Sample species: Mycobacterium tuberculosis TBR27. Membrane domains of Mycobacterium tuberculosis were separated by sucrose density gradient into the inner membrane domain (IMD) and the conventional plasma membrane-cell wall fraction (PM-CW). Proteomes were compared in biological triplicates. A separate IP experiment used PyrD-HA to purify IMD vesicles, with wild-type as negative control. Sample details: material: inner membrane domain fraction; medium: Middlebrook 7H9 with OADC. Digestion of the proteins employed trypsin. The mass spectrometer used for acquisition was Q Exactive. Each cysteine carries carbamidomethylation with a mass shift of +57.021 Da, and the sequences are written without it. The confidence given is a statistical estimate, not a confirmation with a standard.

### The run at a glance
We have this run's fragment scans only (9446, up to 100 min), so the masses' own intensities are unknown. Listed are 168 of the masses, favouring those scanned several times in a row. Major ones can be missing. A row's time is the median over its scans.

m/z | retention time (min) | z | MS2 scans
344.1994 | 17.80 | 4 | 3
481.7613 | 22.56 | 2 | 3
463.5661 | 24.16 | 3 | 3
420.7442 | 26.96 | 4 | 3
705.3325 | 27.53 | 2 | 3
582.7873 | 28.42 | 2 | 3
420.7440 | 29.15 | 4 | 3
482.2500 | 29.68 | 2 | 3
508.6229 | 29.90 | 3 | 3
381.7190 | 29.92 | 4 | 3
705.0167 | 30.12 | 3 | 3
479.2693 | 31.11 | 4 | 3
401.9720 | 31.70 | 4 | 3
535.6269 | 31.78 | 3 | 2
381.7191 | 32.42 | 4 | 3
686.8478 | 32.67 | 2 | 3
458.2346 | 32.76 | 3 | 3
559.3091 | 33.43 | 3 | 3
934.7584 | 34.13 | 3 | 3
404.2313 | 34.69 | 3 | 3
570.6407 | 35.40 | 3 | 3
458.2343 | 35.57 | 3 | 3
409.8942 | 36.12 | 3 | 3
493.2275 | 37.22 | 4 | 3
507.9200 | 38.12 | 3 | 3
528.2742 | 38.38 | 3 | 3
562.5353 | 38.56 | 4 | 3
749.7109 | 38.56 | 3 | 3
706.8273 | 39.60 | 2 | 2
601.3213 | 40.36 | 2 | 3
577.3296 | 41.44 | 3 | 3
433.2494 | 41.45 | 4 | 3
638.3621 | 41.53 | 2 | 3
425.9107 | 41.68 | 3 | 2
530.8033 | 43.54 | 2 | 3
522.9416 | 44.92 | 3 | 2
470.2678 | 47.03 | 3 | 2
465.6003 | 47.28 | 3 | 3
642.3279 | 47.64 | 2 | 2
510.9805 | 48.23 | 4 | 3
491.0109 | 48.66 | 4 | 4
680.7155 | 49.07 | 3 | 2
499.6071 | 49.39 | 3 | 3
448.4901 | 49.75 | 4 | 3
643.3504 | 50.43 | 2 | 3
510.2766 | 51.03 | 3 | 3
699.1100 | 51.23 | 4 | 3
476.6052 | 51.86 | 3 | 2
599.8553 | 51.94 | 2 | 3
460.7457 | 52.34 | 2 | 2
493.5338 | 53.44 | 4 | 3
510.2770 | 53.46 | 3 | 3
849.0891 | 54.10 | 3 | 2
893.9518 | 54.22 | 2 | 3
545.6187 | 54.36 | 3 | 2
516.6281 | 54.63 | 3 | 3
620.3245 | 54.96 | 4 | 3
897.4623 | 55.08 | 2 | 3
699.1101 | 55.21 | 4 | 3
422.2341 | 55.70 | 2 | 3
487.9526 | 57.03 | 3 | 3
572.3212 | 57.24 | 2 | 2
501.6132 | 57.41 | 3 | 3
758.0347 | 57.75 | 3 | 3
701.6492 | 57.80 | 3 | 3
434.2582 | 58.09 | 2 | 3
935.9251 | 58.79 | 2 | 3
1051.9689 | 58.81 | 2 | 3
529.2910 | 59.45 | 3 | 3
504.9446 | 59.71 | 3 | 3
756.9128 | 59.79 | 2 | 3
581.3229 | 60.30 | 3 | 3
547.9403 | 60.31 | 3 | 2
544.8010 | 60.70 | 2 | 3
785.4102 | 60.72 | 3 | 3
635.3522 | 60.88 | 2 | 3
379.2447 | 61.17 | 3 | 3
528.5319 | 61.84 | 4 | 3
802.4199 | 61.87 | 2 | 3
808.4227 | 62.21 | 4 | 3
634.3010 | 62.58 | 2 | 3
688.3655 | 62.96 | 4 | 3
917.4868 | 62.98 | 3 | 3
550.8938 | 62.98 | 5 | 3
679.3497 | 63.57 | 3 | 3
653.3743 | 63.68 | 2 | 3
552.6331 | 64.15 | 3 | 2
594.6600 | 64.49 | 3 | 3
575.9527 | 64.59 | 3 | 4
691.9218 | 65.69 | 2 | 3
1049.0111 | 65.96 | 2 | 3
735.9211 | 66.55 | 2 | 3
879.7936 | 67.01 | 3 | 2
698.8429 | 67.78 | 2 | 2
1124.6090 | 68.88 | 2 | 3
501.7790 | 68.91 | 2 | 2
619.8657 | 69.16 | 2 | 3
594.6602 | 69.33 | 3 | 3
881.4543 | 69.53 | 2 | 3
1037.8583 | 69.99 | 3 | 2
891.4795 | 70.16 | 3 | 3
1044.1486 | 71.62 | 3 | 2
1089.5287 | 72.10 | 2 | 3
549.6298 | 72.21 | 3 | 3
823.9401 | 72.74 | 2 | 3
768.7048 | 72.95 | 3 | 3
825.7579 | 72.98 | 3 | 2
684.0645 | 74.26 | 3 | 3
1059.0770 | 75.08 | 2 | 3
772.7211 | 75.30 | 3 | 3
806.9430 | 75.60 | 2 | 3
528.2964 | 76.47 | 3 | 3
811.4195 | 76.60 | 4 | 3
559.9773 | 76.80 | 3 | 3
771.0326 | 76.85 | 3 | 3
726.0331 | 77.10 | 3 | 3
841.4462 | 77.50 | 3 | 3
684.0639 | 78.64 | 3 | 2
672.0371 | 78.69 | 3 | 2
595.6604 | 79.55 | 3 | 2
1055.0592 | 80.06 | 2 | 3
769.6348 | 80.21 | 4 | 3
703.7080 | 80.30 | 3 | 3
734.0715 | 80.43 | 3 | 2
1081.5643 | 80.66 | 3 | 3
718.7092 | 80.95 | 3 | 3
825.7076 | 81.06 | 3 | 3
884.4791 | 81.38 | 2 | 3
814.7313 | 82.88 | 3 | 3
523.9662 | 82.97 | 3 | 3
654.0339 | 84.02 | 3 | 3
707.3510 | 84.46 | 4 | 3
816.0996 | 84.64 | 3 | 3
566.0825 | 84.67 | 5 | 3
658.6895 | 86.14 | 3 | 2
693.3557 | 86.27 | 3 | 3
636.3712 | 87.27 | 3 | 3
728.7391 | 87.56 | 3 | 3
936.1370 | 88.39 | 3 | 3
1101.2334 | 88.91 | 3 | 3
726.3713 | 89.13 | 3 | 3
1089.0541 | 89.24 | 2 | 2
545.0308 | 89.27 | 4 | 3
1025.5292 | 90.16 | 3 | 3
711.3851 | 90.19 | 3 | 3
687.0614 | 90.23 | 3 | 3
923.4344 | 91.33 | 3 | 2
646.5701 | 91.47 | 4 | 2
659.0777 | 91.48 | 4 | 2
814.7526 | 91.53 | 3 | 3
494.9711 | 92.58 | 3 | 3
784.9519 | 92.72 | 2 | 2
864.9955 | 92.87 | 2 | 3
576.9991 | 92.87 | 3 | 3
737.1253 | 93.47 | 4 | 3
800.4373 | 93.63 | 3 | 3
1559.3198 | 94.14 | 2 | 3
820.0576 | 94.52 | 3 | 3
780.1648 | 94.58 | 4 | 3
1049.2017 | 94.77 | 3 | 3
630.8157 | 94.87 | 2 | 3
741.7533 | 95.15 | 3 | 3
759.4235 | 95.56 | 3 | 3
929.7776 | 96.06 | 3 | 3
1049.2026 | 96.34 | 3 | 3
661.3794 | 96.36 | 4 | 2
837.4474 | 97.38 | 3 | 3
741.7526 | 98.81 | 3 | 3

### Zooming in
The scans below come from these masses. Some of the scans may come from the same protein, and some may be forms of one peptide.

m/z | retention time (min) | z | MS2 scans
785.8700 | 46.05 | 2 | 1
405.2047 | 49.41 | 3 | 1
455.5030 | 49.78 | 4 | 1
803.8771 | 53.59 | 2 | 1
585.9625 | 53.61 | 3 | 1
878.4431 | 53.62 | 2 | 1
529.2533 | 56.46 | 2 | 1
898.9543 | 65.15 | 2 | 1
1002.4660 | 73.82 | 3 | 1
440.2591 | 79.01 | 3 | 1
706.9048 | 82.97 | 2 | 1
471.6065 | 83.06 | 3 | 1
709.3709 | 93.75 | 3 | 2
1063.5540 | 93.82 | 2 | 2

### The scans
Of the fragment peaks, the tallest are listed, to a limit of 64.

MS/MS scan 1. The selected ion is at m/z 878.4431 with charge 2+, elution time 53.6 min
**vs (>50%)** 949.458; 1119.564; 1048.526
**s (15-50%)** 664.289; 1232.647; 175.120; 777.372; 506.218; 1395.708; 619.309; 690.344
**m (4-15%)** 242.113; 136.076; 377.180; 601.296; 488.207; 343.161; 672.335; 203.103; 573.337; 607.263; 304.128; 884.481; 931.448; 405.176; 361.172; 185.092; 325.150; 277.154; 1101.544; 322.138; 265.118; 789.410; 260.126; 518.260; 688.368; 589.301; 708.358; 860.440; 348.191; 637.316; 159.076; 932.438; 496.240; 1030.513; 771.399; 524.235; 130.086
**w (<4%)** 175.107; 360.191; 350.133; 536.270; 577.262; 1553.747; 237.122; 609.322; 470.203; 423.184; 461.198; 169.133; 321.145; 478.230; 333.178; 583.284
Putative IDs:
1. TTGTYLAVATIGTESDR [99%]
Fragment annotation: y1 175.12, y3 377.18, y4 506.22, y5 607.26, y6 664.29, y7 777.37, y9 949.46, y10 1048.53, y11 1119.56, y12 1232.65, y13 1395.71, b2 203.10, b3 260.13, b4 361.17, b5 524.24, b6 637.32, b7 708.36, y4-H2O 488.21, y9-H2O 931.45, y9-NH3 932.44, y10-H2O 1030.51, y11-H2O 1101.54, b2-H2O 185.09, b3-H2O 242.11, b4-H2O 343.16, b6-H2O 619.31, b7-H2O 690.34, b8-H2O 789.41, a2 175.11, a4 333.18, a5 496.24, a6 609.32, int. TG 159.08, int. TY-CO 237.12, int. TY 265.12, int. YL 277.15, int. GTY-H2O 304.13, int. GTY 322.14, int. YLA 348.19, int. TGTY 423.18, immonium Y 136.08

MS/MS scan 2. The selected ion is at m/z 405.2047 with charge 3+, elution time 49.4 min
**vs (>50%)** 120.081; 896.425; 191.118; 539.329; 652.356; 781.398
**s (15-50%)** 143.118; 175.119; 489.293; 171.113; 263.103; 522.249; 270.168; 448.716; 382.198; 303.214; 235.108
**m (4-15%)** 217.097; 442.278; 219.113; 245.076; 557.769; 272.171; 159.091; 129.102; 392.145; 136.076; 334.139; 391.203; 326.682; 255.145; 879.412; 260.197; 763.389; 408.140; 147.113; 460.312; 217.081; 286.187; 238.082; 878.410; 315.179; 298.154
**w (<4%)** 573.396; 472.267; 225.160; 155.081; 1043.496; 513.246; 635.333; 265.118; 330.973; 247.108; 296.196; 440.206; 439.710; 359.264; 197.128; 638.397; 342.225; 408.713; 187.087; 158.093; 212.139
Putative IDs:
1. VAFDEYWKR [99%]
Fragment annotation: y1 175.12, y2 303.21, y3 489.29, y4 652.36, y4++ 326.68, y5 781.40, y5++ 391.20, y6 896.43, y6++ 448.72, y7 1043.50, y7++ 522.25, y8++ 557.77, b2 171.11, y1-NH3 158.09, y2-NH3 286.19, y3-NH3 472.27, y4-NH3 635.33, y5-H2O 763.39, y5-H2O++ 382.20, y6-H2O 878.41, y6-H2O++ 439.71, y6-NH3++ 440.21, y7-H2O++ 513.25, a2 143.12, int. AF-CO 191.12, int. DE-CO 217.08, int. AF 219.11, int. FD-CO 235.11, int. DE 245.08, int. FD 263.10, int. WK 315.18, int. AFD 334.14, int. FDE 392.15, int. DEY 408.14, immonium F 120.08, immonium Y 136.08, immonium W 159.09

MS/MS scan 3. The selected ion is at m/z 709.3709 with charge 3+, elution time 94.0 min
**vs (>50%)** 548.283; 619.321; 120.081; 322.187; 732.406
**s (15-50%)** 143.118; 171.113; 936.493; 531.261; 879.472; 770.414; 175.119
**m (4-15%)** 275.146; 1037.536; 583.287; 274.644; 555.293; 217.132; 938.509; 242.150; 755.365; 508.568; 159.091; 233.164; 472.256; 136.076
Putative IDs:
1. AVAGPFNLFATTGFLAPEFR [99%]
Fragment annotation: y1 175.12, y2 322.19, y4 548.28, y4++ 274.64, y5 619.32, y6 732.41, y7 879.47, y8 936.49, y9 1037.54, b2 171.11, b3 242.15, b8 770.41, y4-NH3 531.26, a2 143.12, int. PFNL 472.26, immonium F 120.08

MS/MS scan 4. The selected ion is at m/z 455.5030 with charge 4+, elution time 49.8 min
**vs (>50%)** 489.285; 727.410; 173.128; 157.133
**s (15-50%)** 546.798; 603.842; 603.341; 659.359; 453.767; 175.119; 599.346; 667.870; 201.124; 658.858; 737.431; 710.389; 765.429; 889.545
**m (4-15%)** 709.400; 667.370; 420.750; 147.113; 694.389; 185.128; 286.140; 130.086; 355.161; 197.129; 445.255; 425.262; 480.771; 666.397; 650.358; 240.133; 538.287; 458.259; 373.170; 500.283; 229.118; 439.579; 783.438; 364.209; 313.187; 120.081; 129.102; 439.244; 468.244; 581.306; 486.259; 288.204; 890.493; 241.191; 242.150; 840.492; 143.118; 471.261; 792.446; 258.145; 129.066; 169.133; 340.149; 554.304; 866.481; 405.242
Putative IDs:
1. SLDGLQIDAPVREHLR [99%]
Fragment annotation: y1 175.12, y2 288.20, y3 425.26, y4 554.30, y6++ 405.24, y7++ 453.77, y8++ 489.29, y9++ 546.80, y10++ 603.34, y11++ 667.37, y11+++ 445.26, y15++ 866.48, b2 201.12, b4 373.17, b5 486.26, y6-NH3 792.45, y8-NH3++ 480.77, y9-NH3++ 538.29, y11-NH3++ 658.86, b4-H2O 355.16, b5-H2O 468.24, a2 173.13, a5 458.26, int. PV-CO 169.13, int. PV 197.13, int. LD 229.12, int. LQ 242.15, int. LDG 286.14, y10++ M+1 603.84, y11-NH3++ M+1 659.36, y11++ M+1 667.87

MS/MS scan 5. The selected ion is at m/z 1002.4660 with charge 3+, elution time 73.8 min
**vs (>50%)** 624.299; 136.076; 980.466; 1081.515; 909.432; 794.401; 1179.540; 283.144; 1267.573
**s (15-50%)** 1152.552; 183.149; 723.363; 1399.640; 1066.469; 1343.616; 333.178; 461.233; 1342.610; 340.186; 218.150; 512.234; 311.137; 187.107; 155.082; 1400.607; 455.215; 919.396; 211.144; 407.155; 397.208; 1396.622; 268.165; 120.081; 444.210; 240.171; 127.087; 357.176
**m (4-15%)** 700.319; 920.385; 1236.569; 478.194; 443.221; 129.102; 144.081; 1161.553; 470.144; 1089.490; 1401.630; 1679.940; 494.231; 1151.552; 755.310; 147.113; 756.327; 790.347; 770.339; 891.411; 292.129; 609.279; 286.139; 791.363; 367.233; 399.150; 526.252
Putative IDs:
1. YFVDQHEFLYGPLEDATADAVYQDAK [99%]
Fragment annotation: y1 147.11, y2 218.15, y3 333.18, y4 461.23, y5 624.30, y6 723.36, y7 794.40, y8 909.43, y8++ 455.22, y9 980.47, y10 1081.52, y11 1152.55, y12 1267.57, y13 1396.62, b2 311.14, b6 790.35, b7 919.40, b8 1066.47, b9 1179.54, b10 1342.61, b11 1399.64, b11++ 700.32, y1-H2O 129.10, y4-H2O 443.22, y4-NH3 444.21, y8-H2O 891.41, b9-H2O 1161.55, a2 283.14, a9 1151.55, int. GP-CO 127.09, int. GP 155.08, int. PL-CO 183.15, int. PL 211.14, int. GPL 268.17, int. DAV 286.14, int. YQ 292.13, int. PLE 340.19, int. ADAV 357.18, int. GPLE 397.21, int. YQD 407.16, int. YQDA 478.19, int. PLEDA 526.25, immonium F 120.08, immonium Y 136.08, b6 M+1 791.36, b7 M+1 920.39, b10 M+1 1343.62

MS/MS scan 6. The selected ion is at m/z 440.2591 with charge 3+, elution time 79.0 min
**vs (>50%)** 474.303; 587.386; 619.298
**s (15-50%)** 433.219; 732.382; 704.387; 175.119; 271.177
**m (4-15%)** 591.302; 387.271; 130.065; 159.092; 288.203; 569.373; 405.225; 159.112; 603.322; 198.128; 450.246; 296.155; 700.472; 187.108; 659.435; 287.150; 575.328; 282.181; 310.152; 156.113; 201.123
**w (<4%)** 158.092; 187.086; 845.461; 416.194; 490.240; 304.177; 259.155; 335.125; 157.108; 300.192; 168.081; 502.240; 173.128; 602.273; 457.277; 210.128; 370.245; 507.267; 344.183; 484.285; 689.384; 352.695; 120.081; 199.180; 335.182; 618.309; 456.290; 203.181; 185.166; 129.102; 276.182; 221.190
Putative IDs:
1. RFEWLLSVLR [99%]
Fragment annotation: y1 175.12, y2 288.20, y3 387.27, y4 474.30, y5 587.39, y6 700.47, b2 304.18, b3 433.22, b4 619.30, b4++ 310.15, b5 732.38, b6 845.46, y1-H2O 157.11, y1-NH3 158.09, y2-NH3 271.18, y3-NH3 370.25, y4-H2O 456.29, y4-NH3 457.28, y5-H2O 569.37, b2-NH3 287.15, b3-NH3 416.19, b4-NH3 602.27, a2 276.18, a3 405.23, a4 591.30, a5 704.39, int. SV-CO 159.11, int. LS-CO 173.13, int. SV 187.11, int. LS 201.12, int. LSV-H2O 282.18, int. LSV 300.19, immonium F 120.08, immonium W 159.09

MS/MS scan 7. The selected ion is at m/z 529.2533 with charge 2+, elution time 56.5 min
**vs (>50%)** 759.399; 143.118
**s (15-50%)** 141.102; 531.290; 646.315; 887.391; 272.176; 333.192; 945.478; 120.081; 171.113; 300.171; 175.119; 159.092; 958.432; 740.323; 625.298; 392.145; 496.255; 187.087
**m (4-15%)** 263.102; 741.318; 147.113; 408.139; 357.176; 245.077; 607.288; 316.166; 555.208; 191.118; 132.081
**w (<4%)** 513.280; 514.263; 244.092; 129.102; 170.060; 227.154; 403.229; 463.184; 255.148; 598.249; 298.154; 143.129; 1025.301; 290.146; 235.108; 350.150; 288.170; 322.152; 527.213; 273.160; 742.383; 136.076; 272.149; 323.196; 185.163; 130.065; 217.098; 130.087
Relative to scan 2, the neutral mass is about 156.10 Da lighter. The peaks in common include scan 2's b2. Moved by the same mass: scan 2's y2 to 147.11 (y1 here), y3 to 333.19 (y2 here), y4 to 496.26 (y3 here), y5 to 625.30 (y4 here), y6 to 740.32 (y5 here).
Putative IDs:
1. VAFDEYWK [99%]
Fragment annotation: y1 147.11, y2 333.19, y3 496.26, y4 625.30, y5 740.32, y6 887.39, y7 958.43, b2 171.11, y1-H2O 129.10, y1-NH3 130.09, y2-NH3 316.17, y4-H2O 607.29, b3-H2O 300.17, a2 143.12, int. FD-CO 235.11, int. DE 245.08, int. FD 263.10, int. YW-CO 322.15, int. YW 350.15, int. FDE 392.15, int. DEY 408.14, int. AFDE 463.18, int. FDEY 555.21, immonium F 120.08, immonium Y 136.08, immonium W 159.09, y5 M+1 741.32

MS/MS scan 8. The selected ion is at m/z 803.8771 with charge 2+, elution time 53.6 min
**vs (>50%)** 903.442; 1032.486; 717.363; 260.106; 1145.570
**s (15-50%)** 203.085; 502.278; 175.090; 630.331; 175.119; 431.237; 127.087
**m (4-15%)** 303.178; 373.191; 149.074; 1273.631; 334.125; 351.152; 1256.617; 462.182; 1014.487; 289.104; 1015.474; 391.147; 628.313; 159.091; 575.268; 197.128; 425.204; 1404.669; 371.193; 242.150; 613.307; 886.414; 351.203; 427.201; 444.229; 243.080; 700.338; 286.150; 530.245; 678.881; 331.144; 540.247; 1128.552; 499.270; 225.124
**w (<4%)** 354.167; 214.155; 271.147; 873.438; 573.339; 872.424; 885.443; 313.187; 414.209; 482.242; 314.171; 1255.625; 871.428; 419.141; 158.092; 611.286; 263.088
Putative IDs:
1. AMMQLEWSQAQQR [99%]
Fragment annotation: y1 175.12, y2 303.18, y3 431.24, y4 502.28, y5 630.33, y6 717.36, y7 903.44, y8 1032.49, y9 1145.57, y10 1273.63, y11 1404.67, b2 203.09, b3 334.13, b4 462.18, b5 575.27, y1-NH3 158.09, y2-NH3 286.15, y3-NH3 414.21, y5-NH3 613.31, y6-NH3 700.34, y7-NH3 886.41, y9-NH3 1128.55, y10-H2O 1255.63, y10-H2O++ 628.31, a2 175.09, int. QL-CO 214.16, int. QL 242.15, int. MQ 260.11, int. MM 263.09, int. QLE 371.19, int. MQL 373.19, int. MMQ 391.15, immonium W 159.09

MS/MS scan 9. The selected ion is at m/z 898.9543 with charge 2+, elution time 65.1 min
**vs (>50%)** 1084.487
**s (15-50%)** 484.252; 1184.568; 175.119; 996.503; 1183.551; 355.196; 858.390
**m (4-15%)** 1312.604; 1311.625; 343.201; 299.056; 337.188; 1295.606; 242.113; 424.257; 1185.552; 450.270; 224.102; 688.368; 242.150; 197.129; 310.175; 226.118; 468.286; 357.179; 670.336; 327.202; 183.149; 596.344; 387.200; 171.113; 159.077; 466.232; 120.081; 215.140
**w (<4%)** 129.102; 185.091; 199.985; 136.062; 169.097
Putative IDs:
1. LGTTLQVPEGMWPPDR [99%]
Fragment annotation: y1 175.12, y3 387.20, y4 484.25, y5 670.34, y7 858.39, y9 1084.49, y10 1183.55, y11 1311.63, b2 171.11, y4-H2O 466.23, b4-H2O 355.20, b5-H2O 468.29, b6-H2O 596.34, int. GT 159.08, int. VP 197.13, int. TL 215.14, int. LQ 242.15, int. TLQ 343.20, y10 M+1 1184.57, y10 M+2 1185.55

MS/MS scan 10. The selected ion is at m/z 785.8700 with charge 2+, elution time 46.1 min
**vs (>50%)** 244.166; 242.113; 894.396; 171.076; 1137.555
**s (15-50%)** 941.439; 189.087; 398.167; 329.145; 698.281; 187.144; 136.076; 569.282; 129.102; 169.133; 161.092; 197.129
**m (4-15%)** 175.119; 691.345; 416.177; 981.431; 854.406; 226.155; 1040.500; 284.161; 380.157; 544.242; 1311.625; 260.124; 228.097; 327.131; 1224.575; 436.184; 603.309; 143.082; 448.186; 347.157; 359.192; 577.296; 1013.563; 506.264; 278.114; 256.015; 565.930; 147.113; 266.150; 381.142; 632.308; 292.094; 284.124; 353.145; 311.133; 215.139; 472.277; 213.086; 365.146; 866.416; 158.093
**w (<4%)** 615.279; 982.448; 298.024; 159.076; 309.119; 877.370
Putative IDs:
1. STASSPVSYNAFDPK [99%]
Fragment annotation: y1 147.11, y2 244.17, y3 359.19, y4 506.26, y5 577.30, y6 691.35, y7 854.41, y8 941.44, y9 1040.50, y10 1137.56, y10++ 569.28, y11 1224.58, y12 1311.63, b2 189.09, b3 260.12, b4 347.16, y1-H2O 129.10, y2-H2O 226.16, b2-H2O 171.08, b3-H2O 242.11, b4-H2O 329.15, b5-H2O 416.18, a2 161.09, int. AS 159.08, int. PV-CO 169.13, int. PV 197.13, int. DP 213.09, int. SPV-H2O 266.15, int. YN 278.11, int. SPV 284.16, int. SYN 365.15, int. SYNA 436.18, int. NAFD 448.19, int. PVSYNA 632.31, immonium Y 136.08

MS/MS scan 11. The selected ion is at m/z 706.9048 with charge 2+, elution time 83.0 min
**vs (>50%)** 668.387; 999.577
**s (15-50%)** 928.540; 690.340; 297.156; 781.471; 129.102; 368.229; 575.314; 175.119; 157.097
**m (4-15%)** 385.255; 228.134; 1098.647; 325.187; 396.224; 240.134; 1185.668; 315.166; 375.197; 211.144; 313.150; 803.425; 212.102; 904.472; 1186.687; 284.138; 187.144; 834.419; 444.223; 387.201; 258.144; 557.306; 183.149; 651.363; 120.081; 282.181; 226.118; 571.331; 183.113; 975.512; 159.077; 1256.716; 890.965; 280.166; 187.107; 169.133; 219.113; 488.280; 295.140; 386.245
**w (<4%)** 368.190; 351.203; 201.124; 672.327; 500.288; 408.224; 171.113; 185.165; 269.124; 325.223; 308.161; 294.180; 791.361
Putative IDs:
1. GVASVAFLPWPLR [99%]
Fragment annotation: y1 175.12, y3 385.26, y4 571.33, y5 668.39, y6 781.47, y7 928.54, y8 999.58, y8++ 500.29, y9 1098.65, y10 1185.67, y11 1256.72, b2 157.10, b3 228.13, b4 315.17, y3-NH3 368.23, y5-NH3 651.36, b4-H2O 297.16, b5-H2O 396.22, a2 129.10, int. AS 159.08, int. VA 171.11, int. LP-CO 183.15, int. SV 187.11, int. LP 211.14, int. AF 219.11, int. VAS-H2O 240.13, int. VAS 258.14, int. PW 284.14, immonium F 120.08, y10 M+1 1186.69

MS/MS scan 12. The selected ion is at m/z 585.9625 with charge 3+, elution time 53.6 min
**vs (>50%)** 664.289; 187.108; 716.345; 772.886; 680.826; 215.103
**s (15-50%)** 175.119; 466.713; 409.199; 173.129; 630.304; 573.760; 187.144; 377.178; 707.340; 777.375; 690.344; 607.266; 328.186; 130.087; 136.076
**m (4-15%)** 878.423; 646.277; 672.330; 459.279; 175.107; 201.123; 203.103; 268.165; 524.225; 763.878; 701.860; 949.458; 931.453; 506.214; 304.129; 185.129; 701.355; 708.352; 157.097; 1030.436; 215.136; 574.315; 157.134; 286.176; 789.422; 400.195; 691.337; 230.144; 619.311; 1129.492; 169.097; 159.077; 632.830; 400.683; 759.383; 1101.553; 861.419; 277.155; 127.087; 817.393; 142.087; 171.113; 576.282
The same neutral mass as scan 1, in a different charge state and at about the same time. The peaks in common include that scan's b7, y1, y3, y4, y5, y6, y7 and y9.
Putative IDs:
1. TTGTYLAVATIGTESDR [99%]
Fragment annotation: y1 175.12, y3 377.18, y4 506.21, y5 607.27, y6 664.29, y7 777.38, y8 878.42, y9 949.46, b2 203.10, b5 524.23, b7 708.35, y6-H2O 646.28, y9-H2O 931.45, y9-NH3++ 466.71, y11-H2O 1101.55, b6-H2O 619.31, b7-H2O 690.34, b8-H2O 789.42, a2 175.11, int. ATI-H2O 268.17, int. ATI 286.18, immonium Y 136.08, b7-H2O M+1 691.34

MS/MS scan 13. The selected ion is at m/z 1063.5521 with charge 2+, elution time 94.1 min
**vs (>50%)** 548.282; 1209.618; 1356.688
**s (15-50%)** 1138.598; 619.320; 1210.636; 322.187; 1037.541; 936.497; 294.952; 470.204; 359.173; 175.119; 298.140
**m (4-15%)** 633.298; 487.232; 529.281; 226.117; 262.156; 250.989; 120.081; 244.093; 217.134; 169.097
Same neutral mass as scan 3, at another charge and at about the same time. The peaks in common include that scan's y1, y2, y4, y5, y8 and y9.
Putative IDs:
1. AVAGPFNLFATTGFLAPEFR [90%]
Fragment annotation: y1 175.12, y2 322.19, y4 548.28, y5 619.32, y8 936.50, y9 1037.54, y10 1138.60, y11 1209.62, y12 1356.69, int. AP 169.10, int. AGP 226.12, int. APE 298.14, int. PFN 359.17, immonium F 120.08, y11 M+1 1210.64

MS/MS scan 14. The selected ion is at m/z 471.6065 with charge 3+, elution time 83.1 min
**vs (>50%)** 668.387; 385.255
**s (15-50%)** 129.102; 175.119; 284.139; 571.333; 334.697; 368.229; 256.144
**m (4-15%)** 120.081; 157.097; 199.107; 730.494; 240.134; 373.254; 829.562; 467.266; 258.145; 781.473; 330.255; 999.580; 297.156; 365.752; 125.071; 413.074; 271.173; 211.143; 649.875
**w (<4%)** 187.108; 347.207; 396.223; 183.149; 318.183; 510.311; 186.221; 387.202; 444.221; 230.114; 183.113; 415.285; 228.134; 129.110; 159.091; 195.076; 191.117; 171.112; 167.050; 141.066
Same neutral mass as scan 11, in a different charge state and at about the same time. The peaks in common include scan 11's b2, b3, y1, y3, y4, y5, y6 and y8.
Putative IDs:
1. GVASVAFLPWPLR [99%]
Fragment annotation: y1 175.12, y3 385.26, y4 571.33, y5 668.39, y5++ 334.70, y6 781.47, y8 999.58, b2 157.10, b3 228.13, y2-NH3 271.17, y3-NH3 368.23, b4-H2O 297.16, b5-H2O 396.22, b6-H2O 467.27, a2 129.10, int. VA 171.11, int. LP-CO 183.15, int. SV 187.11, int. LP 211.14, int. VAS-H2O 240.13, int. PW-CO 256.14, int. VAS 258.15, int. PW 284.14, int. VAF 318.18, immonium F 120.08, immonium W 159.09

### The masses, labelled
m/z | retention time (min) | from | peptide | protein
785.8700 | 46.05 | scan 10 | STASSPVSYNAFDPK | Rv2237
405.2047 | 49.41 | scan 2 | VAFDEYWKR | Rv2237
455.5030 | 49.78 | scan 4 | SLDGLQIDAPVREHLR | Rv2237
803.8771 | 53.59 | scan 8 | AMMQLEWSQAQQR | Rv2237
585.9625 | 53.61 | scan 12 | TTGTYLAVATIGTESDR | Rv2237
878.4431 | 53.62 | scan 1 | TTGTYLAVATIGTESDR | Rv2237
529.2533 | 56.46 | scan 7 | VAFDEYWK | Rv2237
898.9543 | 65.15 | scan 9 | LGTTLQVPEGMWPPDR | Rv2237
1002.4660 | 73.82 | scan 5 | YFVDQHEFLYGPLEDATADAVYQDAK | Rv2237
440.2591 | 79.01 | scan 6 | RFEWLLSVLR | Rv2237
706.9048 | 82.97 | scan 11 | GVASVAFLPWPLR | Rv2237
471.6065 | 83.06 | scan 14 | GVASVAFLPWPLR | Rv2237
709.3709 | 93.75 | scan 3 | AVAGPFNLFATTGFLAPEFR | Rv2237
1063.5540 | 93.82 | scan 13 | AVAGPFNLFATTGFLAPEFR | Rv2237

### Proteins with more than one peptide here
- Scans 1, 2, 3, 4, 5, 6, 7, 8, 9, 10, 11, 12, 13 and 14: 11 peptides of Uncharacterized protein Rv2237 (Rv2237, P9WLH1). These scans cover residues 41-57, 73-87, 99-124 and 126-222 of its 255 residues.